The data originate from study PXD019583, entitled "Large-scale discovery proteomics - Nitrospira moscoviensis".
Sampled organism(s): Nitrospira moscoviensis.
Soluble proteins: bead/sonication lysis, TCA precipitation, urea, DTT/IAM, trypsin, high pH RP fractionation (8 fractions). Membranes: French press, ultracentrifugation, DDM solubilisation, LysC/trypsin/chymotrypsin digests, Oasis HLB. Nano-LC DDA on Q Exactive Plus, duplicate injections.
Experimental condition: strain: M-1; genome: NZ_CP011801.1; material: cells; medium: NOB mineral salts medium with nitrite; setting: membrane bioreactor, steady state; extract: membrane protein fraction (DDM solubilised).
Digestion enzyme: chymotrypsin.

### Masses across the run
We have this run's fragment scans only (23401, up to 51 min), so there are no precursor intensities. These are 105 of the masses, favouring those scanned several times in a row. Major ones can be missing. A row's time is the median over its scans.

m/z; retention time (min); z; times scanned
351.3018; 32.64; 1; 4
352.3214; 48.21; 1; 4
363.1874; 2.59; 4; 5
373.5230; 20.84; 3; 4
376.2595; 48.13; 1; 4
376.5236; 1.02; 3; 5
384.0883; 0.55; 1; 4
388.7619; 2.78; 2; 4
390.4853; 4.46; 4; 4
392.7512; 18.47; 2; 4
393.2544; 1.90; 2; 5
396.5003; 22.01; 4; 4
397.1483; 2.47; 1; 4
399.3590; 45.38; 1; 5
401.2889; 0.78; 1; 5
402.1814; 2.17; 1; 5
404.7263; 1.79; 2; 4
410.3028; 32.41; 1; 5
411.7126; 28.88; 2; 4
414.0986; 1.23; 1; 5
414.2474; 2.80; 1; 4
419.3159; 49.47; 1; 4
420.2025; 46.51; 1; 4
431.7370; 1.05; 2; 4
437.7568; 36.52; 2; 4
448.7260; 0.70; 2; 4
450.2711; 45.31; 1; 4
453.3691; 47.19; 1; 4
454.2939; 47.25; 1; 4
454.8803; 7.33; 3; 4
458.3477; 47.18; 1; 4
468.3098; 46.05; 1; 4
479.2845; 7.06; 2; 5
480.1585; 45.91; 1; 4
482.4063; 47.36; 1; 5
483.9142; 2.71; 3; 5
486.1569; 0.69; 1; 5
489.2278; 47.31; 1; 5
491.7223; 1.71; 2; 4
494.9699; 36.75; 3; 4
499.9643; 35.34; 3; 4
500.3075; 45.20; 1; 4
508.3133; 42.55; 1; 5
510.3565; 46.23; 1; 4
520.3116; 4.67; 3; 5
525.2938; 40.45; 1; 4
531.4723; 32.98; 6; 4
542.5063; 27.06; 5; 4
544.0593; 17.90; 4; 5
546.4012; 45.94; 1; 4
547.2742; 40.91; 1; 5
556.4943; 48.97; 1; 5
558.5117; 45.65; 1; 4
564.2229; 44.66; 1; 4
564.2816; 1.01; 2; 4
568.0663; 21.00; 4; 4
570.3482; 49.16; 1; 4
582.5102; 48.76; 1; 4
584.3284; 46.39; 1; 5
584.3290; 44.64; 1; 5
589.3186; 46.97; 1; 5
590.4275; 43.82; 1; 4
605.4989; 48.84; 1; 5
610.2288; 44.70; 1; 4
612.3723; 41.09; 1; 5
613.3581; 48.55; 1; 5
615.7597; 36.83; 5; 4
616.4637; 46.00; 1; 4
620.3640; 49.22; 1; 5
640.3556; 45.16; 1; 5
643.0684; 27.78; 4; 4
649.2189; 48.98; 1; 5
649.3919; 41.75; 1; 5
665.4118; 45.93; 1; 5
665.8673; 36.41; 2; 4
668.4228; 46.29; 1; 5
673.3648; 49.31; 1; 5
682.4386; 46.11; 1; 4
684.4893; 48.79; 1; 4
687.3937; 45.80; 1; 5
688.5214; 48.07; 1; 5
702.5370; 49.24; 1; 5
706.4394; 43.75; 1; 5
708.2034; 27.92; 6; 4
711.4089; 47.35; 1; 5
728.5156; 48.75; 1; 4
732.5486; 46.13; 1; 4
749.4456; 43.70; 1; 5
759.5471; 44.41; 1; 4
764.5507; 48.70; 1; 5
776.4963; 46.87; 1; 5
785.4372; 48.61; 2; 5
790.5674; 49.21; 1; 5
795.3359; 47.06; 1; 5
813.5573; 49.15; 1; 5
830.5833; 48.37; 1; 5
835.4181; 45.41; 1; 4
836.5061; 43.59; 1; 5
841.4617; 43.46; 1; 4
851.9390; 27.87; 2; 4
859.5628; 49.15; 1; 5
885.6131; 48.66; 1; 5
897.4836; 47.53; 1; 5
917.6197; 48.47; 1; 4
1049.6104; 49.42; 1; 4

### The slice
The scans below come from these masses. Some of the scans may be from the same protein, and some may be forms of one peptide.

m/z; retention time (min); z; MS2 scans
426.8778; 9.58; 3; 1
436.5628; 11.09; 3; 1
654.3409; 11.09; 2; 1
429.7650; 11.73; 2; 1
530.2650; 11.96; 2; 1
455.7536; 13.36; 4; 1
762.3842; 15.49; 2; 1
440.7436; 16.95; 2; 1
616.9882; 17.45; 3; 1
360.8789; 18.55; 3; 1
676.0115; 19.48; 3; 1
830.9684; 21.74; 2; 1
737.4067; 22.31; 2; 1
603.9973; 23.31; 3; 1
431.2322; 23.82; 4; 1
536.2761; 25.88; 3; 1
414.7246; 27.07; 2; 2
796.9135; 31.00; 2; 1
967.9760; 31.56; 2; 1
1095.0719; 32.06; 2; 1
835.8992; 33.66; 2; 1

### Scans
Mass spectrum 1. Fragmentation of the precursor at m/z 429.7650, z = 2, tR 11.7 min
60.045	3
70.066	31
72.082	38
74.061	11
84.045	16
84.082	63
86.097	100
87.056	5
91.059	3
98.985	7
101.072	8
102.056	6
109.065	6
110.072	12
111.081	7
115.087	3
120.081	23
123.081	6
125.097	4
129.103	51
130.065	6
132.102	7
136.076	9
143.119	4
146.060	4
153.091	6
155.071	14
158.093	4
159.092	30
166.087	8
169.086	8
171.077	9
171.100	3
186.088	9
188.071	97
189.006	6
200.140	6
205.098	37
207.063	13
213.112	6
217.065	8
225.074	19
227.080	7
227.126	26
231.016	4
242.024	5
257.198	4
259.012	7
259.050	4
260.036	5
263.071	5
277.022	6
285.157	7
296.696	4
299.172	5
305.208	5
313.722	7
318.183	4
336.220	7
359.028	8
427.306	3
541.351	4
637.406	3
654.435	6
Leading candidate: KKAVNLW (0.60)
Labelled peaks:
60.045	3	n/a
70.066	31	n/a
72.082	38	immonium V
74.061	11	n/a
84.045	16	n/a
84.082	63	immonium K-NH3
86.097	100	immonium L/I
87.056	5	immonium N
91.059	3	n/a
98.985	7	n/a
101.072	8	n/a
102.056	6	n/a
109.065	6	n/a
110.072	12	n/a
111.081	7	n/a
115.087	3	n/a
120.081	23	n/a
123.081	6	n/a
125.097	4	n/a
129.103	51	n/a
130.065	6	n/a
132.102	7	n/a
136.076	9	n/a
143.119	4	n/a
146.060	4	n/a
153.091	6	n/a
155.071	14	n/a
158.093	4	n/a
159.092	30	immonium W
166.087	8	n/a
169.086	8	n/a
171.077	9	n/a
171.100	3	n/a
186.088	9	n/a
188.071	97	n/a
189.006	6	n/a
200.140	6	n/a
205.098	37	y1
207.063	13	n/a
213.112	6	n/a
217.065	8	n/a
225.074	19	n/a
227.080	7	n/a
227.126	26	n/a
231.016	4	n/a
242.024	5	n/a
257.198	4	b2
259.012	7	n/a
259.050	4	n/a
260.036	5	n/a
263.071	5	n/a
277.022	6	n/a
285.157	7	int(AVN)
296.696	4	n/a
299.172	5	n/a
305.208	5	n/a
313.722	7	n/a
318.183	4	y2
336.220	7	n/a
359.028	8	n/a
427.306	3	b4
541.351	4	b5
637.406	3	b6-NH3
654.435	6	b6

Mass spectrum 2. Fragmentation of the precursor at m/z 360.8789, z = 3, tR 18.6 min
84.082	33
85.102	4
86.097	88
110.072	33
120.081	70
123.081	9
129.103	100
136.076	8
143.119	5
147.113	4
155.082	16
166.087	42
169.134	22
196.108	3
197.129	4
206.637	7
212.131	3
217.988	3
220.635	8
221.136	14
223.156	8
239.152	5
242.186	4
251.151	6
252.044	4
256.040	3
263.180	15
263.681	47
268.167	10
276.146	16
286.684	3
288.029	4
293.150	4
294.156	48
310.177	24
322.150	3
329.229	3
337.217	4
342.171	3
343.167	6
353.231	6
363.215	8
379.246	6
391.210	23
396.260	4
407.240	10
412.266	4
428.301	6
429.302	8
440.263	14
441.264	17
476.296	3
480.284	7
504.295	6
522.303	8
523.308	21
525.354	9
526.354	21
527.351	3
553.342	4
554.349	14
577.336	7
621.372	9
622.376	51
Leading candidate: GVHIPPGIKY (0.98)
Labelled peaks:
84.082	33	immonium K-NH3
85.102	4	n/a
86.097	88	immonium L/I
110.072	33	immonium H
120.081	70	n/a
123.081	9	n/a
129.103	100	a2
136.076	8	immonium Y
143.119	5	n/a
147.113	4	n/a
155.082	16	n/a
166.087	42	n/a
169.134	22	n/a
196.108	3	n/a
197.129	4	n/a
206.637	7	n/a
212.131	3	y3²⁺
217.988	3	n/a
220.635	8	n/a
221.136	14	n/a
223.156	8	n/a
239.152	5	n/a
242.186	4	n/a
251.151	6	n/a
252.044	4	n/a
256.040	3	n/a
263.180	15	n/a
263.681	47	n/a
268.167	10	int(PGI)
276.146	16	b3-H2O
286.684	3	n/a
288.029	4	n/a
293.150	4	y2-NH3
294.156	48	b3
310.177	24	y2
322.150	3	n/a
329.229	3	n/a
337.217	4	n/a
342.171	3	n/a
343.167	6	n/a
353.231	6	n/a
363.215	8	n/a
379.246	6	a4
391.210	23	n/a
396.260	4	int(PGIK)
407.240	10	b4
412.266	4	n/a
428.301	6	n/a
429.302	8	n/a
440.263	14	n/a
441.264	17	n/a
476.296	3	a5
480.284	7	y4
504.295	6	b5
522.303	8	n/a
523.308	21	n/a
525.354	9	n/a
526.354	21	n/a
527.351	3	n/a
553.342	4	n/a
554.349	14	n/a
577.336	7	y5
621.372	9	n/a
622.376	51	n/a

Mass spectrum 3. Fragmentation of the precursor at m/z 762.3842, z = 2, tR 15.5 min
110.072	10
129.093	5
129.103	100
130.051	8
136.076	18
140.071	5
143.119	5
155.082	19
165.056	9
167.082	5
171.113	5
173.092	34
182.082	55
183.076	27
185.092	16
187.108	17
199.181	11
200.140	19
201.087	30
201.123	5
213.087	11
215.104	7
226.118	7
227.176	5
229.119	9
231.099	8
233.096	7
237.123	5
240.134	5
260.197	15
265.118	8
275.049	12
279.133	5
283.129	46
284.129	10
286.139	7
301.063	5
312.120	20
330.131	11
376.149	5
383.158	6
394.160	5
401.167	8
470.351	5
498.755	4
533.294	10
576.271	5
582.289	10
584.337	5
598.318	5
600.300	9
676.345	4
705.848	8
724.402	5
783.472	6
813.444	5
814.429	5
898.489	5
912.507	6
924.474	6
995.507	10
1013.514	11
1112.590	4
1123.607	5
Leading candidate: EAEAKAKGLDVETY (0.99)
Labelled peaks:
110.072	10	n/a
129.093	5	n/a
129.103	100	n/a
130.051	8	n/a
136.076	18	immonium Y
140.071	5	n/a
143.119	5	int(GL-CO)
155.082	19	n/a
165.056	9	n/a
167.082	5	n/a
171.113	5	int(GL)
173.092	34	a2
182.082	55	y1
183.076	27	b2-H2O
185.092	16	n/a
187.108	17	int(DV-CO)
199.181	11	n/a
200.140	19	int(AK)
201.087	30	b2
201.123	5	int(LD-CO)
213.087	11	int(ET-H2O)
215.104	7	int(DV)
226.118	7	n/a
227.176	5	n/a
229.119	9	int(LD)
231.099	8	int(ET)
233.096	7	n/a
237.123	5	n/a
240.134	5	n/a
260.197	15	n/a
265.118	8	y2-H2O
275.049	12	n/a
279.133	5	n/a
283.129	46	y2
284.129	10	n/a
286.139	7	int(GLD)
301.063	5	n/a
312.120	20	b3-H2O
330.131	11	b3
376.149	5	n/a
383.158	6	b4-H2O
394.160	5	y3-H2O
401.167	8	b4
470.351	5	n/a
498.755	4	b10-NH3²⁺
533.294	10	n/a
576.271	5	n/a
582.289	10	b6-H2O
584.337	5	n/a
598.318	5	n/a
600.300	9	b6
676.345	4	n/a
705.848	8	n/a
724.402	5	n/a
783.472	6	n/a
813.444	5	n/a
814.429	5	n/a
898.489	5	n/a
912.507	6	n/a
924.474	6	y8
995.507	10	y9
1013.514	11	n/a
1112.590	4	b11
1123.607	5	y10

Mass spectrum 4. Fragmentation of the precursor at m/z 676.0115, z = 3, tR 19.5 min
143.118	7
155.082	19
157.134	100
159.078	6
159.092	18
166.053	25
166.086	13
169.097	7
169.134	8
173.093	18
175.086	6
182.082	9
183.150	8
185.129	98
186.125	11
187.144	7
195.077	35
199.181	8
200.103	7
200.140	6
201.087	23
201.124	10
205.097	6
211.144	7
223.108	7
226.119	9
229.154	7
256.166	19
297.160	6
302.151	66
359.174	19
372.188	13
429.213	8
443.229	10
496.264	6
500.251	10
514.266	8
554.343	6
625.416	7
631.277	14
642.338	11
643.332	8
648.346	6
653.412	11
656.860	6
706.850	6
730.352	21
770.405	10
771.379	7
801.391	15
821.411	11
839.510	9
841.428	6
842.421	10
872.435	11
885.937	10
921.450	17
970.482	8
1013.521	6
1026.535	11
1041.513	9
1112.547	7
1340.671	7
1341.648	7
Leading candidate: ALAEGATRGAQQAAGKDAGPW (0.99)
Labelled peaks:
143.118	7	n/a
155.082	19	int(GP)
157.134	100	a2
159.078	6	n/a
159.092	18	immonium W
166.053	25	n/a
166.086	13	n/a
169.097	7	n/a
169.134	8	n/a
173.093	18	int(AT)
175.086	6	n/a
182.082	9	n/a
183.150	8	n/a
185.129	98	b2
186.125	11	int(GK)
187.144	7	n/a
195.077	35	n/a
199.181	8	n/a
200.103	7	int(AQ)
200.140	6	n/a
201.087	23	int(AE)
201.124	10	n/a
205.097	6	y1
211.144	7	n/a
223.108	7	n/a
226.119	9	int(AGP)
229.154	7	n/a
256.166	19	b3
297.160	6	n/a
302.151	66	y2
359.174	19	y3
372.188	13	int(AGKD)
429.213	8	n/a
443.229	10	n/a
496.264	6	n/a
500.251	10	n/a
514.266	8	n/a
554.343	6	n/a
625.416	7	n/a
631.277	14	n/a
642.338	11	n/a
643.332	8	n/a
648.346	6	n/a
653.412	11	n/a
656.860	6	n/a
706.850	6	y14²⁺
730.352	21	y7
770.405	10	n/a
771.379	7	n/a
801.391	15	y8
821.411	11	y17²⁺
839.510	9	n/a
841.428	6	n/a
842.421	10	n/a
872.435	11	y9
885.937	10	y18²⁺
921.450	17	y19²⁺
970.482	8	n/a
1013.521	6	n/a
1026.535	11	b11
1041.513	9	n/a
1112.547	7	n/a
1340.671	7	n/a
1341.648	7	n/a

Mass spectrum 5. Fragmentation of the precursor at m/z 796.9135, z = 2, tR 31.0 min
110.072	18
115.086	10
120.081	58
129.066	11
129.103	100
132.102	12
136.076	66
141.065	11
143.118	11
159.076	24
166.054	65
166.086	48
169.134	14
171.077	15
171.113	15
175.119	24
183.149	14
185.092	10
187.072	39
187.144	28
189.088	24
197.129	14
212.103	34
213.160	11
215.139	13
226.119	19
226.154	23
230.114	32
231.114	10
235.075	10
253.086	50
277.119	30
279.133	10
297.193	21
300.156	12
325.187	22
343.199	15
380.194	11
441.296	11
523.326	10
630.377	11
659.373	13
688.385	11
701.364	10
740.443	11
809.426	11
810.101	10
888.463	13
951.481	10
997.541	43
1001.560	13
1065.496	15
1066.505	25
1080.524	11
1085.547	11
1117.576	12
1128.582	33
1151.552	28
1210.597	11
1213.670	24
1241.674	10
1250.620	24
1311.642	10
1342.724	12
Leading candidate: GATIVAARAGEMIGEF (0.99)
Labelled peaks:
110.072	18	n/a
115.086	10	n/a
120.081	58	immonium F
129.066	11	b2
129.103	100	n/a
132.102	12	n/a
136.076	66	n/a
141.065	11	n/a
143.118	11	n/a
159.076	24	n/a
166.054	65	n/a
166.086	48	y1
169.134	14	n/a
171.077	15	n/a
171.113	15	n/a
175.119	24	n/a
183.149	14	n/a
185.092	10	n/a
187.072	39	n/a
187.144	28	n/a
189.088	24	n/a
197.129	14	n/a
212.103	34	b3-H2O
213.160	11	n/a
215.139	13	n/a
226.119	19	n/a
226.154	23	n/a
230.114	32	b3
231.114	10	n/a
235.075	10	n/a
253.086	50	n/a
277.119	30	y2-H2O
279.133	10	n/a
297.193	21	n/a
300.156	12	int(IGE)
325.187	22	b4-H2O
343.199	15	b4
380.194	11	n/a
441.296	11	n/a
523.326	10	n/a
630.377	11	n/a
659.373	13	n/a
688.385	11	n/a
701.364	10	n/a
740.443	11	b8
809.426	11	n/a
810.101	10	n/a
888.463	13	n/a
951.481	10	n/a
997.541	43	b11
1001.560	13	n/a
1065.496	15	n/a
1066.505	25	n/a
1080.524	11	y10
1085.547	11	n/a
1117.576	12	n/a
1128.582	33	b12
1151.552	28	y11
1210.597	11	n/a
1213.670	24	a13
1241.674	10	b13
1250.620	24	y12
1311.642	10	n/a
1342.724	12	n/a

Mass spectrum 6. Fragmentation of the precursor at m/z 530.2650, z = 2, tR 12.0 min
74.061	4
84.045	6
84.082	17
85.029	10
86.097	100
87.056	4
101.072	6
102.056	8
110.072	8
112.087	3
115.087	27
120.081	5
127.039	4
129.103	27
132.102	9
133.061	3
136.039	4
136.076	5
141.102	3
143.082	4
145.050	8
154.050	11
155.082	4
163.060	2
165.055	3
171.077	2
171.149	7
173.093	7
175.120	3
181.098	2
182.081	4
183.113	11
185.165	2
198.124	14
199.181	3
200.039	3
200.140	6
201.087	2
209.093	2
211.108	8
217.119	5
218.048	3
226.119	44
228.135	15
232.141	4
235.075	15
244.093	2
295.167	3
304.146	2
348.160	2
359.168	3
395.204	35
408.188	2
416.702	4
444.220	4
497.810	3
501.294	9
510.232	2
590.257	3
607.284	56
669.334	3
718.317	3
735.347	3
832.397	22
Leading candidate: INPQPDGRY (0.98)
Labelled peaks:
74.061	4	n/a
84.045	6	immonium Q-NH3
84.082	17	n/a
85.029	10	n/a
86.097	100	immonium L/I
87.056	4	immonium N
101.072	6	immonium Q
102.056	8	n/a
110.072	8	n/a
112.087	3	immonium R-NH3
115.087	27	n/a
120.081	5	n/a
127.039	4	n/a
129.103	27	n/a
132.102	9	n/a
133.061	3	n/a
136.039	4	n/a
136.076	5	immonium Y
141.102	3	n/a
143.082	4	n/a
145.050	8	n/a
154.050	11	n/a
155.082	4	n/a
163.060	2	n/a
165.055	3	n/a
171.077	2	n/a
171.149	7	n/a
173.093	7	n/a
175.120	3	n/a
181.098	2	n/a
182.081	4	y1
183.113	11	n/a
185.165	2	n/a
198.124	14	int(PQ-CO)
199.181	3	n/a
200.039	3	n/a
200.140	6	a2
201.087	2	n/a
209.093	2	n/a
211.108	8	b2-NH3
217.119	5	n/a
218.048	3	n/a
226.119	44	int(PQ)
228.135	15	b2
232.141	4	n/a
235.075	15	n/a
244.093	2	n/a
295.167	3	n/a
304.146	2	y5²⁺
348.160	2	n/a
359.168	3	y6-H2O²⁺
395.204	35	y3
408.188	2	y7-NH3²⁺
416.702	4	y7²⁺
444.220	4	n/a
497.810	3	n/a
501.294	9	n/a
510.232	2	y4
590.257	3	y5-NH3
607.284	56	y5
669.334	3	n/a
718.317	3	y6-NH3
735.347	3	y6
832.397	22	y7

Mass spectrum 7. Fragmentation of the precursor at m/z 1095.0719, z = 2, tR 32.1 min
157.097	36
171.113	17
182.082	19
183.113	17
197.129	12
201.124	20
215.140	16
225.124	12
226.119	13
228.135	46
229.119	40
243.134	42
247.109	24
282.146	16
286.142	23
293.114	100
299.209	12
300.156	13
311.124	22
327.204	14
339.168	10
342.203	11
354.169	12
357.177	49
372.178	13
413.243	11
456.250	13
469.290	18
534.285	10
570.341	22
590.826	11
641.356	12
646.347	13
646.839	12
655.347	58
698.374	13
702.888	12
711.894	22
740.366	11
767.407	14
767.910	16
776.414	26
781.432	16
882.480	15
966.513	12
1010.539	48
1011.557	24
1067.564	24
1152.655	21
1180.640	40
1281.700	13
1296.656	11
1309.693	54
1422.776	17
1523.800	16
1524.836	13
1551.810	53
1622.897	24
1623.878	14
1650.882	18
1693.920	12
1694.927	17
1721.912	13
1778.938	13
Leading candidate: VGVGRTPNTQGLELEVAGVEY as its M+1 isotope (0.99)
Labelled peaks:
157.097	36	b2
171.113	17	int(GL)
182.082	19	y1
183.113	17	n/a
197.129	12	n/a
201.124	20	int(EV-CO)
215.140	16	int(LE-CO)
225.124	12	int(LE-H2O)
226.119	13	n/a
228.135	46	int(VAG)
229.119	40	int(EV)
243.134	42	int(LE)
247.109	24	n/a
282.146	16	int(GLE-H2O)
286.142	23	int(GVE)
293.114	100	y2-H2O
299.209	12	n/a
300.156	13	int(GLE)
311.124	22	y2
327.204	14	int(VAGV)
339.168	10	n/a
342.203	11	int(LEV)
354.169	12	int(ELE-H2O)
357.177	49	int(EVAG)
372.178	13	int(ELE)
413.243	11	int(GLEL)
456.250	13	n/a
469.290	18	b5
534.285	10	b11²⁺
570.341	22	b6
590.826	11	b12²⁺
641.356	12	n/a
646.347	13	b13-H2O²⁺
646.839	12	b13-NH3²⁺
655.347	58	b13²⁺
698.374	13	n/a
702.888	12	b14-H2O²⁺
711.894	22	b14²⁺
740.366	11	n/a
767.407	14	b15-H2O²⁺
767.910	16	b15-H2O²⁺ iso1
776.414	26	b15²⁺
781.432	16	b8
882.480	15	b9
966.513	12	n/a
1010.539	48	b10
1011.557	24	n/a
1067.564	24	b11
1152.655	21	a12
1180.640	40	b12
1281.700	13	a13
1296.656	11	n/a
1309.693	54	b13
1422.776	17	b14
1523.800	16	n/a
1524.836	13	n/a
1551.810	53	b15
1622.897	24	a16
1623.878	14	n/a
1650.882	18	b16
1693.920	12	a17
1694.927	17	a17 iso1
1721.912	13	b17
1778.938	13	b18

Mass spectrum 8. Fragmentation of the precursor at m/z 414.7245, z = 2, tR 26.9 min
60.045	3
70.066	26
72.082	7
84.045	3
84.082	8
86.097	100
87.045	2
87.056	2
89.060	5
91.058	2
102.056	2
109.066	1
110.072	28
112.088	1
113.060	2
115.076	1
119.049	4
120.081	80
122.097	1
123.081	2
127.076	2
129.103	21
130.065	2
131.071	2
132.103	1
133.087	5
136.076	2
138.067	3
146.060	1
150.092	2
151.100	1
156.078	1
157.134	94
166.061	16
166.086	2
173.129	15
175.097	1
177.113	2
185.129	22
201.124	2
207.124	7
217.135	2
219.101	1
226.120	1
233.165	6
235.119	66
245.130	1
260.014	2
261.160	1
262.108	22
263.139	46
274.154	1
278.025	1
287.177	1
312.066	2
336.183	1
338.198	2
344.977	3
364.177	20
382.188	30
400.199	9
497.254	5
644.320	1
Leading candidate: ALFPHPF (0.99)
Labelled peaks:
60.045	3	n/a
70.066	26	immonium P
72.082	7	n/a
84.045	3	n/a
84.082	8	n/a
86.097	100	immonium L/I
87.045	2	n/a
87.056	2	n/a
89.060	5	n/a
91.058	2	n/a
102.056	2	n/a
109.066	1	n/a
110.072	28	immonium H
112.088	1	n/a
113.060	2	n/a
115.076	1	n/a
119.049	4	n/a
120.081	80	immonium F
122.097	1	n/a
123.081	2	n/a
127.076	2	n/a
129.103	21	n/a
130.065	2	n/a
131.071	2	n/a
132.103	1	n/a
133.087	5	n/a
136.076	2	n/a
138.067	3	n/a
146.060	1	n/a
150.092	2	n/a
151.100	1	n/a
156.078	1	n/a
157.134	94	a2
166.061	16	n/a
166.086	2	y1
173.129	15	n/a
175.097	1	n/a
177.113	2	n/a
185.129	22	b2
201.124	2	n/a
207.124	7	int(PH-CO)
217.135	2	n/a
219.101	1	n/a
226.120	1	n/a
233.165	6	int(LF-CO)
235.119	66	int(PH)
245.130	1	y2-H2O
260.014	2	n/a
261.160	1	int(LF)
262.108	22	n/a
263.139	46	y2
274.154	1	n/a
278.025	1	n/a
287.177	1	n/a
312.066	2	n/a
336.183	1	n/a
338.198	2	n/a
344.977	3	n/a
364.177	20	n/a
382.188	30	y3-H2O
400.199	9	y3
497.254	5	y4
644.320	1	y5

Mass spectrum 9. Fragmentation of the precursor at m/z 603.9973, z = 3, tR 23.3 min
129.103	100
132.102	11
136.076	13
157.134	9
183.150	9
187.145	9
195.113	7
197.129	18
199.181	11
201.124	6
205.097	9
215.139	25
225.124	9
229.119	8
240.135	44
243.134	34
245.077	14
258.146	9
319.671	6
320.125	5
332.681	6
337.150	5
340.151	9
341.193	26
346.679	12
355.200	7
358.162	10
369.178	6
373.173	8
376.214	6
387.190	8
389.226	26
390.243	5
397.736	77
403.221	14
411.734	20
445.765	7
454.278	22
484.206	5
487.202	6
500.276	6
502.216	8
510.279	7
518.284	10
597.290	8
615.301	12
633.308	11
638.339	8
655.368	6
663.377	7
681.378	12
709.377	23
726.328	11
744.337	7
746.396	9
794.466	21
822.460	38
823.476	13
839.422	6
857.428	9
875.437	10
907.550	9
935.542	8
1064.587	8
Leading candidate: (pyro)-QKNRQALIELDEKEL (0.99)
Labelled peaks:
129.103	100	n/a
132.102	11	y1
136.076	13	n/a
157.134	9	n/a
183.150	9	n/a
187.145	9	n/a
195.113	7	n/a
197.129	18	n/a
199.181	11	n/a
201.124	6	n/a
205.097	9	n/a
215.139	25	n/a
225.124	9	n/a
229.119	8	n/a
240.135	44	b2
243.134	34	y2-H2O
245.077	14	n/a
258.146	9	n/a
319.671	6	b5²⁺
320.125	5	n/a
332.681	6	n/a
337.150	5	b3-NH3
340.151	9	int(ELD-H2O)
341.193	26	n/a
346.679	12	b6-NH3²⁺
355.200	7	n/a
358.162	10	int(ELD)
369.178	6	int(EKE-H2O)
373.173	8	int(DEK)
376.214	6	n/a
387.190	8	int(EKE)
389.226	26	n/a
390.243	5	n/a
397.736	77	n/a
403.221	14	b7-NH3²⁺
411.734	20	b7²⁺
445.765	7	n/a
454.278	22	n/a
484.206	5	n/a
487.202	6	int(ELDE)
500.276	6	y4-H2O
502.216	8	int(DEKE)
510.279	7	b4
518.284	10	y4
597.290	8	n/a
615.301	12	y5-H2O
633.308	11	y5
638.339	8	b5
655.368	6	n/a
663.377	7	n/a
681.378	12	a6
709.377	23	b6
726.328	11	n/a
744.337	7	n/a
746.396	9	y6
794.466	21	a7
822.460	38	b7
823.476	13	n/a
839.422	6	n/a
857.428	9	y7-H2O
875.437	10	y7
907.550	9	a8
935.542	8	b8
1064.587	8	b9

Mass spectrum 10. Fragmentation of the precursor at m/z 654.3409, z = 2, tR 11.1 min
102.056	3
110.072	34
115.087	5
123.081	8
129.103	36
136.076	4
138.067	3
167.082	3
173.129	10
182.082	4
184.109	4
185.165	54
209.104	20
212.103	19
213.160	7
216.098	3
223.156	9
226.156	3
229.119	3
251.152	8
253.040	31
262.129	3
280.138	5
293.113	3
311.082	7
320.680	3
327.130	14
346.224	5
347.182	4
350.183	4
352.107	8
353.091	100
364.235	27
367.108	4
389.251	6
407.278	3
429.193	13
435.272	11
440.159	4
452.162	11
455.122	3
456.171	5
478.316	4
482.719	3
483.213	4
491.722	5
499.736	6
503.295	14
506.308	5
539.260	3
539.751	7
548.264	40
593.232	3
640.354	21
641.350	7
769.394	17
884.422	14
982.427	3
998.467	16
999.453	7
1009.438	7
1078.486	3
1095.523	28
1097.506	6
Leading candidate: VLPNDEHNRTL (0.99)
Labelled peaks:
102.056	3	immonium E
110.072	34	immonium H
115.087	5	n/a
123.081	8	n/a
129.103	36	n/a
136.076	4	n/a
138.067	3	n/a
167.082	3	n/a
173.129	10	n/a
182.082	4	n/a
184.109	4	n/a
185.165	54	a2
209.104	20	n/a
212.103	19	n/a
213.160	7	b2
216.098	3	n/a
223.156	9	n/a
226.156	3	n/a
229.119	3	n/a
251.152	8	n/a
253.040	31	n/a
262.129	3	n/a
280.138	5	n/a
293.113	3	n/a
311.082	7	n/a
320.680	3	y5²⁺
327.130	14	int(PND)
346.224	5	n/a
347.182	4	n/a
350.183	4	n/a
352.107	8	n/a
353.091	100	n/a
364.235	27	n/a
367.108	4	n/a
389.251	6	y3
407.278	3	n/a
429.193	13	n/a
435.272	11	n/a
440.159	4	n/a
452.162	11	n/a
455.122	3	n/a
456.171	5	int(PNDE)
478.316	4	n/a
482.719	3	n/a
483.213	4	n/a
491.722	5	n/a
499.736	6	y8²⁺
503.295	14	y4
506.308	5	n/a
539.260	3	y9-H2O²⁺
539.751	7	y9-NH3²⁺
548.264	40	y9²⁺
593.232	3	int(PNDEH)
640.354	21	y5
641.350	7	n/a
769.394	17	y6
884.422	14	y7
982.427	3	n/a
998.467	16	y8
999.453	7	n/a
1009.438	7	n/a
1078.486	3	y9-NH3
1095.523	28	y9
1097.506	6	n/a

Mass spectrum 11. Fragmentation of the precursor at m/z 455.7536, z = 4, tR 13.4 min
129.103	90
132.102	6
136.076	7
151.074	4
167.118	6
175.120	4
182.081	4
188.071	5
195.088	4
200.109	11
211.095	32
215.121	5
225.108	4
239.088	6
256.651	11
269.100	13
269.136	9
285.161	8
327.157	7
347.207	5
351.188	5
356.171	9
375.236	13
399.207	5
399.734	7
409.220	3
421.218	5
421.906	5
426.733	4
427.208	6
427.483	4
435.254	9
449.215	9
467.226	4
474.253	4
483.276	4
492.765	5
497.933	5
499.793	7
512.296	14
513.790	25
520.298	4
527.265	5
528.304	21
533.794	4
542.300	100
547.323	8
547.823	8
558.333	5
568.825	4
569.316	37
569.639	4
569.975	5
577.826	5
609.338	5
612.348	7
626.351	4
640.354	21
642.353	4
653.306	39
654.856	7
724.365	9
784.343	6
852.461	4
Leading candidate: VDRGTIRVEGPAGHRSL (0.99)
Labelled peaks:
129.103	90	n/a
132.102	6	y1
136.076	7	n/a
151.074	4	n/a
167.118	6	n/a
175.120	4	n/a
182.081	4	n/a
188.071	5	n/a
195.088	4	n/a
200.109	11	n/a
211.095	32	n/a
215.121	5	n/a
225.108	4	n/a
239.088	6	n/a
256.651	11	y4²⁺
269.100	13	n/a
269.136	9	n/a
285.161	8	y5²⁺
327.157	7	n/a
347.207	5	n/a
351.188	5	int(GHR)
356.171	9	n/a
375.236	13	y3
399.207	5	n/a
399.734	7	b7²⁺
409.220	3	n/a
421.218	5	n/a
421.906	5	n/a
426.733	4	n/a
427.208	6	n/a
427.483	4	n/a
435.254	9	n/a
449.215	9	n/a
467.226	4	n/a
474.253	4	n/a
483.276	4	n/a
492.765	5	n/a
497.933	5	n/a
499.793	7	n/a
512.296	14	y4
513.790	25	b9²⁺
520.298	4	n/a
527.265	5	n/a
528.304	21	n/a
533.794	4	n/a
542.300	100	b10²⁺
547.323	8	n/a
547.823	8	n/a
558.333	5	n/a
568.825	4	n/a
569.316	37	y5
569.639	4	n/a
569.975	5	n/a
577.826	5	n/a
609.338	5	n/a
612.348	7	n/a
626.351	4	b12²⁺
640.354	21	y6
642.353	4	b6
653.306	39	n/a
654.856	7	b13²⁺
724.365	9	n/a
784.343	6	n/a
852.461	4	y16-NH3²⁺

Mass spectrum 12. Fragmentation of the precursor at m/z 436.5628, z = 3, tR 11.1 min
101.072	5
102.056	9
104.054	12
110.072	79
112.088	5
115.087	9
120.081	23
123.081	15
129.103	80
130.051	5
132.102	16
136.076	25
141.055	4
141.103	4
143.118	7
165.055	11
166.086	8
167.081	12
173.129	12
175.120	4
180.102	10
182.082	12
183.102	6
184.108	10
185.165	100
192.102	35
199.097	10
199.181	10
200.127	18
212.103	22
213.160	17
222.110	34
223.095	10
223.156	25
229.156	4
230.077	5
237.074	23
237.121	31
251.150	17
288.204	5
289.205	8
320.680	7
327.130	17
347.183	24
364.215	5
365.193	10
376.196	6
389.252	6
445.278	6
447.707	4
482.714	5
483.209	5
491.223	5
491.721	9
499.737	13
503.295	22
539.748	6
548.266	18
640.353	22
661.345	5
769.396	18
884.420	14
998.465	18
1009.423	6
Same neutral mass as scan 10, in a different charge state and at about the same time. The peaks in common include scan 10's y4, y5, y5²⁺, y6, y7, y8, y8²⁺ and y9²⁺.
Leading candidate: VLPNDEHNRTL (0.99)
Labelled peaks:
101.072	5	n/a
102.056	9	immonium E
104.054	12	n/a
110.072	79	immonium H
112.088	5	immonium R-NH3
115.087	9	n/a
120.081	23	n/a
123.081	15	n/a
129.103	80	n/a
130.051	5	n/a
132.102	16	y1
136.076	25	n/a
141.055	4	n/a
141.103	4	n/a
143.118	7	n/a
165.055	11	n/a
166.086	8	n/a
167.081	12	n/a
173.129	12	n/a
175.120	4	n/a
180.102	10	n/a
182.082	12	n/a
183.102	6	n/a
184.108	10	n/a
185.165	100	a2
192.102	35	n/a
199.097	10	n/a
199.181	10	n/a
200.127	18	n/a
212.103	22	n/a
213.160	17	b2
222.110	34	n/a
223.095	10	n/a
223.156	25	n/a
229.156	4	n/a
230.077	5	n/a
237.074	23	n/a
237.121	31	n/a
251.150	17	n/a
288.204	5	n/a
289.205	8	n/a
320.680	7	y5²⁺
327.130	17	int(PND)
347.183	24	n/a
364.215	5	n/a
365.193	10	n/a
376.196	6	y6-H2O²⁺
389.252	6	y3
445.278	6	n/a
447.707	4	n/a
482.714	5	n/a
483.209	5	n/a
491.223	5	y8-NH3²⁺
491.721	9	n/a
499.737	13	y8²⁺
503.295	22	y4
539.748	6	y9-NH3²⁺
548.266	18	y9²⁺
640.353	22	y5
661.345	5	n/a
769.396	18	y6
884.420	14	y7
998.465	18	y8
1009.423	6	n/a

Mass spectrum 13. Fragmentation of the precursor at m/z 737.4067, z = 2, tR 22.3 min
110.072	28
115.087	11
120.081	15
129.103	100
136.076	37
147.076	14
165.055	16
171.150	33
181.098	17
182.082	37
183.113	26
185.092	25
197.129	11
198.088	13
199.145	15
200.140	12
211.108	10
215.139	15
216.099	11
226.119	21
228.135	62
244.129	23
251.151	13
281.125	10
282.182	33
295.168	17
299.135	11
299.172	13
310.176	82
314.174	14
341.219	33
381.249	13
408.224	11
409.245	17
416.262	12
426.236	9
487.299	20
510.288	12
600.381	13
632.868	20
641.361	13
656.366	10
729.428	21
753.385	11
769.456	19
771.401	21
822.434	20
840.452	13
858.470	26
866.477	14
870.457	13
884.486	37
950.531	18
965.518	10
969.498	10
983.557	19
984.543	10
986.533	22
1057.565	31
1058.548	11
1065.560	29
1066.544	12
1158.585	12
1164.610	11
Leading candidate: (pyro)-QVVVDKSKGGPTLY (0.98)
Labelled peaks:
110.072	28	n/a
115.087	11	n/a
120.081	15	n/a
129.103	100	n/a
136.076	37	immonium Y
147.076	14	n/a
165.055	16	n/a
171.150	33	n/a
181.098	17	n/a
182.082	37	y1
183.113	26	a2
185.092	25	n/a
197.129	11	n/a
198.088	13	n/a
199.145	15	n/a
200.140	12	n/a
211.108	10	b2
215.139	15	n/a
216.099	11	n/a
226.119	21	n/a
228.135	62	n/a
244.129	23	n/a
251.151	13	n/a
281.125	10	n/a
282.182	33	a3
295.168	17	y2
299.135	11	n/a
299.172	13	n/a
310.176	82	b3
314.174	14	int(VVD)
341.219	33	n/a
381.249	13	a4
408.224	11	n/a
409.245	17	b4
416.262	12	n/a
426.236	9	n/a
487.299	20	n/a
510.288	12	n/a
600.381	13	n/a
632.868	20	n/a
641.361	13	n/a
656.366	10	n/a
729.428	21	n/a
753.385	11	n/a
769.456	19	n/a
771.401	21	n/a
822.434	20	y8
840.452	13	n/a
858.470	26	n/a
866.477	14	n/a
870.457	13	n/a
884.486	37	n/a
950.531	18	y9
965.518	10	n/a
969.498	10	n/a
983.557	19	n/a
984.543	10	n/a
986.533	22	n/a
1057.565	31	n/a
1058.548	11	n/a
1065.560	29	y10
1066.544	12	n/a
1158.585	12	n/a
1164.610	11	n/a

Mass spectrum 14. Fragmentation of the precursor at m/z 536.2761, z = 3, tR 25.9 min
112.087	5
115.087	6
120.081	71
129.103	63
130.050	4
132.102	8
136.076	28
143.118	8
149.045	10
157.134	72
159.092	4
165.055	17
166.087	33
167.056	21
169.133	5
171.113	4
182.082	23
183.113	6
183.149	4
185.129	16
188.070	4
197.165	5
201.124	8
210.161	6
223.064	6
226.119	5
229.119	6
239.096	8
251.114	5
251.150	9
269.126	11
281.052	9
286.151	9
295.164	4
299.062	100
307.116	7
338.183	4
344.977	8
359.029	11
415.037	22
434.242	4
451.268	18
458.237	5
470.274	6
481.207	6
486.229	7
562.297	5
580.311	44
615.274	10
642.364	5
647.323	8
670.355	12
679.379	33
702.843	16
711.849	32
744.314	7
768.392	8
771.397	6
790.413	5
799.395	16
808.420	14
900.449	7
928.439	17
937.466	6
Leading candidate: ALERAEEEVERLY (0.99)
Labelled peaks:
112.087	5	immonium R-NH3
115.087	6	n/a
120.081	71	n/a
129.103	63	n/a
130.050	4	n/a
132.102	8	n/a
136.076	28	immonium Y
143.118	8	n/a
149.045	10	n/a
157.134	72	a2
159.092	4	n/a
165.055	17	n/a
166.087	33	n/a
167.056	21	n/a
169.133	5	n/a
171.113	4	n/a
182.082	23	y1
183.113	6	n/a
183.149	4	n/a
185.129	16	b2
188.070	4	n/a
197.165	5	n/a
201.124	8	int(EV-CO)
210.161	6	n/a
223.064	6	n/a
226.119	5	n/a
229.119	6	int(EV)
239.096	8	n/a
251.114	5	n/a
251.150	9	n/a
269.126	11	n/a
281.052	9	n/a
286.151	9	int(ER)
295.164	4	y2
299.062	100	n/a
307.116	7	n/a
338.183	4	n/a
344.977	8	n/a
359.029	11	n/a
415.037	22	n/a
434.242	4	y3-NH3
451.268	18	y3
458.237	5	n/a
470.274	6	b4
481.207	6	n/a
486.229	7	int(ERAE)
562.297	5	y4-H2O
580.311	44	y4
615.274	10	n/a
642.364	5	n/a
647.323	8	y10²⁺
670.355	12	b6
679.379	33	y5
702.843	16	y11-H2O²⁺
711.849	32	y11²⁺
744.314	7	n/a
768.392	8	y12²⁺
771.397	6	a7
790.413	5	y6-H2O
799.395	16	b7
808.420	14	y6
900.449	7	a8
928.439	17	b8
937.466	6	y7

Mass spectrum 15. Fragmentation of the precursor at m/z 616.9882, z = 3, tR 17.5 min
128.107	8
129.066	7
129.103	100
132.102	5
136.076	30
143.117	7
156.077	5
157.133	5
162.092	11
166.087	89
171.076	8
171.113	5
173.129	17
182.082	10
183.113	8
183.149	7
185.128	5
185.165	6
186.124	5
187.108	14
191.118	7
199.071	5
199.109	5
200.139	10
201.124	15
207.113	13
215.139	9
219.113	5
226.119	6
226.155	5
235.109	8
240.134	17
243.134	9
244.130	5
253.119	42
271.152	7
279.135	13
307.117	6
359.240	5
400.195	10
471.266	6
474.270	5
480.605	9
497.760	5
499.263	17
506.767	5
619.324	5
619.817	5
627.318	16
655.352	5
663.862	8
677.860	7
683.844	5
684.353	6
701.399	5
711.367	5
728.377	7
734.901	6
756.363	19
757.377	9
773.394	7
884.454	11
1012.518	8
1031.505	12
Leading candidate: NREVQEKQKDVLESF (0.99)
Labelled peaks:
128.107	8	n/a
129.066	7	n/a
129.103	100	n/a
132.102	5	n/a
136.076	30	n/a
143.117	7	n/a
156.077	5	n/a
157.133	5	n/a
162.092	11	n/a
166.087	89	y1
171.076	8	n/a
171.113	5	n/a
173.129	17	n/a
182.082	10	n/a
183.113	8	n/a
183.149	7	n/a
185.128	5	n/a
185.165	6	n/a
186.124	5	n/a
187.108	14	n/a
191.118	7	n/a
199.071	5	n/a
199.109	5	n/a
200.139	10	n/a
201.124	15	n/a
207.113	13	n/a
215.139	9	n/a
219.113	5	n/a
226.119	6	n/a
226.155	5	n/a
235.109	8	y2-H2O
240.134	17	n/a
243.134	9	n/a
244.130	5	n/a
253.119	42	y2
271.152	7	b2
279.135	13	n/a
307.117	6	n/a
359.240	5	n/a
400.195	10	b3
471.266	6	a4
474.270	5	n/a
480.605	9	n/a
497.760	5	b8-H2O²⁺
499.263	17	b4
506.767	5	b8²⁺
619.324	5	b10-H2O²⁺
619.817	5	b10-NH3²⁺
627.318	16	b5
655.352	5	n/a
663.862	8	n/a
677.860	7	b11²⁺
683.844	5	n/a
684.353	6	n/a
701.399	5	n/a
711.367	5	n/a
728.377	7	n/a
734.901	6	n/a
756.363	19	b6
757.377	9	n/a
773.394	7	n/a
884.454	11	b7
1012.518	8	b8
1031.505	12	n/a

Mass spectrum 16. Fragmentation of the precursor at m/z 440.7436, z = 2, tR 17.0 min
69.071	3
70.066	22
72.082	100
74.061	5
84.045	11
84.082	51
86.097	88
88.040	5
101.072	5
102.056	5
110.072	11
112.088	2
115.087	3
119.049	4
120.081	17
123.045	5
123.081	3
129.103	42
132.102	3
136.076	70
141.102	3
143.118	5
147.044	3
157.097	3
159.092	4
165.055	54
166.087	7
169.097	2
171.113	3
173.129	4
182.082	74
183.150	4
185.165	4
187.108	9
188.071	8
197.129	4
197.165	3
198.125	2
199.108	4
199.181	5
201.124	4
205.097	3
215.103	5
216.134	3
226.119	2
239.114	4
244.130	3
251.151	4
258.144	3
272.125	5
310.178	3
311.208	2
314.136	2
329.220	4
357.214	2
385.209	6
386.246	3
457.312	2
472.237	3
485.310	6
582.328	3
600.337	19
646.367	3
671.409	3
Leading candidate: KSLGVDVY (0.95)
Labelled peaks:
69.071	3	n/a
70.066	22	n/a
72.082	100	immonium V
74.061	5	n/a
84.045	11	n/a
84.082	51	immonium K-NH3
86.097	88	immonium L/I
88.040	5	immonium D
101.072	5	n/a
102.056	5	n/a
110.072	11	n/a
112.088	2	n/a
115.087	3	n/a
119.049	4	n/a
120.081	17	n/a
123.045	5	n/a
123.081	3	n/a
129.103	42	int(GV-CO)
132.102	3	n/a
136.076	70	immonium Y
141.102	3	n/a
143.118	5	int(LG-CO)
147.044	3	n/a
157.097	3	int(GV)
159.092	4	n/a
165.055	54	n/a
166.087	7	n/a
169.097	2	n/a
171.113	3	int(LG)
173.129	4	int(SL-CO)
182.082	74	y1
183.150	4	n/a
185.165	4	n/a
187.108	9	int(VD-CO)
188.071	8	n/a
197.129	4	n/a
197.165	3	n/a
198.125	2	b2-H2O
199.108	4	b2-NH3
199.181	5	n/a
201.124	4	int(SL)
205.097	3	n/a
215.103	5	int(VD)
216.134	3	b2
226.119	2	n/a
239.114	4	n/a
244.130	3	n/a
251.151	4	n/a
258.144	3	int(SLG)
272.125	5	int(GVD)
310.178	3	n/a
311.208	2	b3-H2O
314.136	2	n/a
329.220	4	b3
357.214	2	int(SLGV)
385.209	6	int(LGVD)
386.246	3	n/a
457.312	2	a5
472.237	3	n/a
485.310	6	b5
582.328	3	b6-H2O
600.337	19	b6
646.367	3	n/a
671.409	3	n/a

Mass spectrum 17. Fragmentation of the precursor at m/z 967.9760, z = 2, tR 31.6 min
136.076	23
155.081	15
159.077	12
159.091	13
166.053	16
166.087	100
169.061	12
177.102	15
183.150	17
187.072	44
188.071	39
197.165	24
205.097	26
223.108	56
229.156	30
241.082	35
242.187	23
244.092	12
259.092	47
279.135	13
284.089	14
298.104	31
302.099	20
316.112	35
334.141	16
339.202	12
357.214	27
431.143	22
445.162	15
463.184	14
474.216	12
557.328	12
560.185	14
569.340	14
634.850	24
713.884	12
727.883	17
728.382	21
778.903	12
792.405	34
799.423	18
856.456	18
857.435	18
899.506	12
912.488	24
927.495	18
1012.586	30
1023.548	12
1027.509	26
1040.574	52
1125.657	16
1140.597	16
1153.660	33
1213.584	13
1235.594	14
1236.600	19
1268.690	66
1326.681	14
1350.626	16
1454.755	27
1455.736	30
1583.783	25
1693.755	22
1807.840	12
Leading candidate: KLDEVDRAILDGEEEGF (0.99)
Labelled peaks:
136.076	23	n/a
155.081	15	n/a
159.077	12	int(GE-CO)
159.091	13	n/a
166.053	16	n/a
166.087	100	y1
169.061	12	int(GE-H2O)
177.102	15	n/a
183.150	17	n/a
187.072	44	int(GE)
188.071	39	n/a
197.165	24	n/a
205.097	26	y2-H2O
223.108	56	y2
229.156	30	n/a
241.082	35	int(EE-H2O)
242.187	23	b2
244.092	12	n/a
259.092	47	int(EE)
279.135	13	n/a
284.089	14	int(DGE-H2O)
298.104	31	int(GEE-H2O)
302.099	20	int(DGE)
316.112	35	int(GEE)
334.141	16	y3-H2O
339.202	12	b3-H2O
357.214	27	b3
431.143	22	int(DGEE)
445.162	15	n/a
463.184	14	y4-H2O
474.216	12	n/a
557.328	12	n/a
560.185	14	n/a
569.340	14	n/a
634.850	24	b11²⁺
713.884	12	n/a
727.883	17	b13²⁺
728.382	21	b13²⁺ iso1
778.903	12	n/a
792.405	34	b14²⁺
799.423	18	n/a
856.456	18	b7
857.435	18	n/a
899.506	12	n/a
912.488	24	n/a
927.495	18	b8
1012.586	30	a9
1023.548	12	b9-NH3
1027.509	26	n/a
1040.574	52	b9
1125.657	16	n/a
1140.597	16	n/a
1153.660	33	b10
1213.584	13	n/a
1235.594	14	y11
1236.600	19	y11 iso1
1268.690	66	b11
1326.681	14	n/a
1350.626	16	y12
1454.755	27	b13
1455.736	30	n/a
1583.783	25	b14
1693.755	22	y15
1807.840	12	n/a

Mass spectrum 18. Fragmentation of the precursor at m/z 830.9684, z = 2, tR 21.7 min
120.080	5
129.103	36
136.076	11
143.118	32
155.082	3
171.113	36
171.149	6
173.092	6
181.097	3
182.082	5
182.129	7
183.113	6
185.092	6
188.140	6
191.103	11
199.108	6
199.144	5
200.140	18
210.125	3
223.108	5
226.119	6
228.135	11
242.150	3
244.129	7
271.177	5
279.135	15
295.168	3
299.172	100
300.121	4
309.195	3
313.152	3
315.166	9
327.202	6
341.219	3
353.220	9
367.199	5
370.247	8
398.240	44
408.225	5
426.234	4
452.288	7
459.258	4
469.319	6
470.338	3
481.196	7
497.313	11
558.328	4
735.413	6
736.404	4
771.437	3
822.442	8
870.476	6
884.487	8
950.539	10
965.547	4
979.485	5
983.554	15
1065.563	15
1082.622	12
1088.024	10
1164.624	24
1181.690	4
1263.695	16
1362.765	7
Compared with scan 13, this peptide measures about 187.12 Da heavier. Recurring here: scan 13's y1, y2, y8, y9 and y10. Shifted by that mass: scan 13's b2 to 398.240 (b4 here), b3 to 497.313 (b5 here).
Leading candidate: GLQVVVDKSKGGPTLY (0.95)
Labelled peaks:
120.080	5	n/a
129.103	36	n/a
136.076	11	immonium Y
143.118	32	a2
155.082	3	int(GP)
171.113	36	b2
171.149	6	int(VV-CO)
173.092	6	n/a
181.097	3	int(PT-H2O)
182.082	5	y1
182.129	7	n/a
183.113	6	n/a
185.092	6	n/a
188.140	6	n/a
191.103	11	n/a
199.108	6	int(PT)
199.144	5	int(VV)
200.140	18	int(QV-CO)
210.125	3	n/a
223.108	5	n/a
226.119	6	n/a
228.135	11	int(QV)
242.150	3	int(LQ)
244.129	7	int(DK)
271.177	5	a3
279.135	15	n/a
295.168	3	y2
299.172	100	b3
300.121	4	n/a
309.195	3	n/a
313.152	3	int(GGPT)
315.166	9	n/a
327.202	6	int(QVV)
341.219	3	int(LQV)
353.220	9	n/a
367.199	5	n/a
370.247	8	a4
398.240	44	b4
408.225	5	n/a
426.234	4	n/a
452.288	7	n/a
459.258	4	int(DKSK)
469.319	6	n/a
470.338	3	n/a
481.196	7	n/a
497.313	11	b5
558.328	4	n/a
735.413	6	y7
736.404	4	n/a
771.437	3	n/a
822.442	8	y8
870.476	6	n/a
884.487	8	n/a
950.539	10	y9
965.547	4	n/a
979.485	5	n/a
983.554	15	n/a
1065.563	15	y10
1082.622	12	n/a
1088.024	10	n/a
1164.624	24	y11
1181.690	4	n/a
1263.695	16	y12
1362.765	7	y13

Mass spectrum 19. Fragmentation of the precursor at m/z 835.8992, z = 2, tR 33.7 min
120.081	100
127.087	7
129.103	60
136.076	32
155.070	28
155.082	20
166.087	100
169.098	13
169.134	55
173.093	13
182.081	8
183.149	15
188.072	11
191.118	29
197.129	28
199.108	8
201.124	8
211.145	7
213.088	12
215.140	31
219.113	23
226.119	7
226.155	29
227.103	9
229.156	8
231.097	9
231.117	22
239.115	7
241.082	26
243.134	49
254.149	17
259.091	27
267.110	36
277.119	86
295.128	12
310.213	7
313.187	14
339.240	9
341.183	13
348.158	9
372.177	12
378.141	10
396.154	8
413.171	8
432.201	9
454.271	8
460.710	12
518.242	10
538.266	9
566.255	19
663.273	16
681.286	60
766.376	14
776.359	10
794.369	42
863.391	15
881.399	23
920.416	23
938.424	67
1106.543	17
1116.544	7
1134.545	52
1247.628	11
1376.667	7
Leading candidate: HEEGLDISGPVIEEF (0.99)
Labelled peaks:
120.081	100	immonium F
127.087	7	int(GP-CO)
129.103	60	n/a
136.076	32	n/a
155.070	28	n/a
155.082	20	int(GP)
166.087	100	y1
169.098	13	n/a
169.134	55	int(PV-CO)
173.093	13	n/a
182.081	8	n/a
183.149	15	n/a
188.072	11	n/a
191.118	29	n/a
197.129	28	int(PV)
199.108	8	n/a
201.124	8	int(IS)
211.145	7	n/a
213.088	12	n/a
215.140	31	int(IE-CO)
219.113	23	n/a
226.119	7	n/a
226.155	29	n/a
227.103	9	n/a
229.156	8	n/a
231.097	9	int(EE-CO)
231.117	22	n/a
239.115	7	a2
241.082	26	int(EE-H2O)
243.134	49	int(IE)
254.149	17	int(GPV)
259.091	27	int(EE)
267.110	36	b2
277.119	86	y2-H2O
295.128	12	y2
310.213	7	int(PVI)
313.187	14	n/a
339.240	9	n/a
341.183	13	int(SGPV)
348.158	9	n/a
372.177	12	int(IEE)
378.141	10	b3-H2O
396.154	8	b3
413.171	8	n/a
432.201	9	b8-H2O²⁺
454.271	8	n/a
460.710	12	b9-H2O²⁺
518.242	10	b10²⁺
538.266	9	a5
566.255	19	b5
663.273	16	b6-H2O
681.286	60	b6
766.376	14	a7
776.359	10	b7-H2O
794.369	42	b7
863.391	15	b8-H2O
881.399	23	b8
920.416	23	b9-H2O
938.424	67	b9
1106.543	17	a11
1116.544	7	n/a
1134.545	52	b11
1247.628	11	b12
1376.667	7	b13

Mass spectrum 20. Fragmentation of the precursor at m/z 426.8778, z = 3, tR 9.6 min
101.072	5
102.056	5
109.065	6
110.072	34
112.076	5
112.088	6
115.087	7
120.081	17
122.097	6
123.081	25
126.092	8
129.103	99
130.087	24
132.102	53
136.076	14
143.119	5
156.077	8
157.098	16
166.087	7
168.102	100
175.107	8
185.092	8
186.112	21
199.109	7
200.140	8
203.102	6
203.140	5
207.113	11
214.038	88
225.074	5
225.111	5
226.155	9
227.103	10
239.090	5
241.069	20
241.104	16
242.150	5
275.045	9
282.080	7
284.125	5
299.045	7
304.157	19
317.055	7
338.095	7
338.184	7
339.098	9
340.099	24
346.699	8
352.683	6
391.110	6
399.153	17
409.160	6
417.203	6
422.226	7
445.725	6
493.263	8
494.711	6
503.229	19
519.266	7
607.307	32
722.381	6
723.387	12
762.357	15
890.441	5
Leading candidate: RAGHANPEGDAAL (0.99)
Labelled peaks:
101.072	5	n/a
102.056	5	immonium E
109.065	6	n/a
110.072	34	immonium H
112.076	5	n/a
112.088	6	immonium R-NH3
115.087	7	n/a
120.081	17	n/a
122.097	6	n/a
123.081	25	n/a
126.092	8	n/a
129.103	99	n/a
130.087	24	n/a
132.102	53	y1
136.076	14	n/a
143.119	5	n/a
156.077	8	n/a
157.098	16	n/a
166.087	7	n/a
168.102	100	n/a
175.107	8	n/a
185.092	8	n/a
186.112	21	n/a
199.109	7	n/a
200.140	8	n/a
203.102	6	b4-NH3²⁺
203.140	5	y2
207.113	11	n/a
214.038	88	n/a
225.074	5	n/a
225.111	5	n/a
226.155	9	n/a
227.103	10	n/a
239.090	5	n/a
241.069	20	n/a
241.104	16	n/a
242.150	5	n/a
275.045	9	n/a
282.080	7	n/a
284.125	5	int(PEG)
299.045	7	n/a
304.157	19	b6²⁺
317.055	7	n/a
338.095	7	n/a
338.184	7	n/a
339.098	9	n/a
340.099	24	n/a
346.699	8	n/a
352.683	6	b7²⁺
391.110	6	n/a
399.153	17	int(PEGD)
409.160	6	n/a
417.203	6	b8²⁺
422.226	7	b4
445.725	6	n/a
493.263	8	b5
494.711	6	b10-NH3²⁺
503.229	19	b10²⁺
519.266	7	n/a
607.307	32	b6
722.381	6	n/a
723.387	12	n/a
762.357	15	n/a
890.441	5	n/a

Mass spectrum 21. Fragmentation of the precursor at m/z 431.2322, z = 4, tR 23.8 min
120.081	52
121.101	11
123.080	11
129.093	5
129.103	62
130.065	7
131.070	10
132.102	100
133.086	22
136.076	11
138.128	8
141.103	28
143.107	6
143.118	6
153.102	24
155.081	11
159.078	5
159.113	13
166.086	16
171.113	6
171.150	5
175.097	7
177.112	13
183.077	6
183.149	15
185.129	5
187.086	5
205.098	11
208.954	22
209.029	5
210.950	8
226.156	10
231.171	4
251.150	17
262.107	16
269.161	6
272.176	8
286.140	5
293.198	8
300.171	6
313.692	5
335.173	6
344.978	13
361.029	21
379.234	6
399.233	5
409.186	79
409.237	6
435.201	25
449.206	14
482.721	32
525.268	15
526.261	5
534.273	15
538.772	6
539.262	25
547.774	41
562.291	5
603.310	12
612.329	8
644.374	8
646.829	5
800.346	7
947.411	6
Leading candidate: RRMEEDFIKQASVL (0.90)
Labelled peaks:
120.081	52	immonium F
121.101	11	n/a
123.080	11	n/a
129.093	5	n/a
129.103	62	n/a
130.065	7	n/a
131.070	10	n/a
132.102	100	y1
133.086	22	n/a
136.076	11	n/a
138.128	8	n/a
141.103	28	n/a
143.107	6	n/a
143.118	6	n/a
153.102	24	n/a
155.081	11	n/a
159.078	5	n/a
159.113	13	n/a
166.086	16	n/a
171.113	6	n/a
171.150	5	n/a
175.097	7	n/a
177.112	13	n/a
183.077	6	n/a
183.149	15	n/a
185.129	5	n/a
187.086	5	n/a
205.098	11	n/a
208.954	22	n/a
209.029	5	n/a
210.950	8	n/a
226.156	10	n/a
231.171	4	y2
251.150	17	n/a
262.107	16	n/a
269.161	6	n/a
272.176	8	n/a
286.140	5	n/a
293.198	8	n/a
300.171	6	n/a
313.692	5	n/a
335.173	6	n/a
344.978	13	n/a
361.029	21	n/a
379.234	6	n/a
399.233	5	n/a
409.186	79	b6²⁺
409.237	6	n/a
435.201	25	n/a
449.206	14	n/a
482.721	32	b7²⁺
525.268	15	n/a
526.261	5	n/a
534.273	15	n/a
538.772	6	n/a
539.262	25	b8²⁺
547.774	41	n/a
562.291	5	n/a
603.310	12	b9²⁺
612.329	8	n/a
644.374	8	n/a
646.829	5	n/a
800.346	7	n/a
947.411	6	b7-NH3

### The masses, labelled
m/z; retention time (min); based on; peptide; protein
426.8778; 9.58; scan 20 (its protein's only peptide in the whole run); RAGHANPEGDAAL; Uncharacterized protein (A0A0K2G9S1) (rests on one peptide)
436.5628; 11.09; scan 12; VLPNDEHNRTL; Putative Mercuric reductase (A0A0K2G917)
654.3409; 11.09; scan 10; VLPNDEHNRTL; Putative Mercuric reductase (A0A0K2G917)
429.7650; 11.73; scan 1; KKAVNLW (uncertain); Putative Mercuric reductase (A0A0K2G917), if the peptide is right
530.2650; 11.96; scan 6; INPQPDGRY; Putative Mercuric reductase (A0A0K2G917)
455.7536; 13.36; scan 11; VDRGTIRVEGPAGHRSL; Putative Mercuric reductase (A0A0K2G917)
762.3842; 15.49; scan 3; EAEAKAKGLDVETY; Putative Mercuric reductase (A0A0K2G917)
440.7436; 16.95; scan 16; KSLGVDVY; Putative Mercuric reductase (A0A0K2G917)
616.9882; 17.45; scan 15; NREVQEKQKDVLESF; Putative Outer membrane chaperone Skp (Modular protein) (A0A0K2GG71)
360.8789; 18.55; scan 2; GVHIPPGIKY; Putative Mercuric reductase (A0A0K2G917)
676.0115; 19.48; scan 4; ALAEGATRGAQQAAGKDAGPW; Uncharacterized protein (A0A0K2GF38)
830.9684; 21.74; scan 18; GLQVVVDKSKGGPTLY; Putative Outer membrane chaperone Skp (Modular protein) (A0A0K2GG71)
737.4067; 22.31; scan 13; (pyro)-QVVVDKSKGGPTLY; Putative Outer membrane chaperone Skp (Modular protein) (A0A0K2GG71)
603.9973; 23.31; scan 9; (pyro)-QKNRQALIELDEKEL; Putative Outer membrane chaperone Skp (Modular protein) (A0A0K2GG71)
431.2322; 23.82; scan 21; RRMEEDFIKQASVL; Putative Outer membrane chaperone Skp (Modular protein) (A0A0K2GG71)
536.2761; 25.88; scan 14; ALERAEEEVERLY; Uncharacterized protein (A0A0K2GF38)
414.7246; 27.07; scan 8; ALFPHPF; Putative Mercuric reductase (A0A0K2G917)
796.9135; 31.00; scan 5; GATIVAARAGEMIGEF; Putative Mercuric reductase (A0A0K2G917)
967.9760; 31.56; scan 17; KLDEVDRAILDGEEEGF; Putative Mercuric reductase (A0A0K2G917)
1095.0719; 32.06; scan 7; VGVGRTPNTQGLELEVAGVEY as its M+1 isotope; Putative Mercuric reductase (A0A0K2G917)
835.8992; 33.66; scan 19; HEEGLDISGPVIEEF; Putative Outer membrane chaperone Skp (Modular protein) (A0A0K2GG71)

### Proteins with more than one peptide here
- Scans 2, 3, 5, 6, 7, 8, 10, 11, 12, 16 and 17: 10 peptides of Putative Mercuric reductase (NITMOv2_1011, A0A0K2G917). These scans cover residues 9-19, 29-37, 102-111, 137-144, 151-167, 300-320, 365-371, 400-413, 416-432 and 446-461 of its 517 residues. Scan 1 may belong here too.
- Scans 4 and 14: 2 peptides of Uncharacterized protein (NITMOv2_3176, A0A0K2GF38). These scans cover residues 85-97 and 382-402 of its 481 residues.
- Scans 9, 13, 15, 18, 19 and 21: 6 peptides of Putative Outer membrane chaperone Skp (Modular protein) (NITMOv2_3539, A0A0K2GG71). These scans cover residues 117-145, 172-186 and 202-232 of its 237 residues.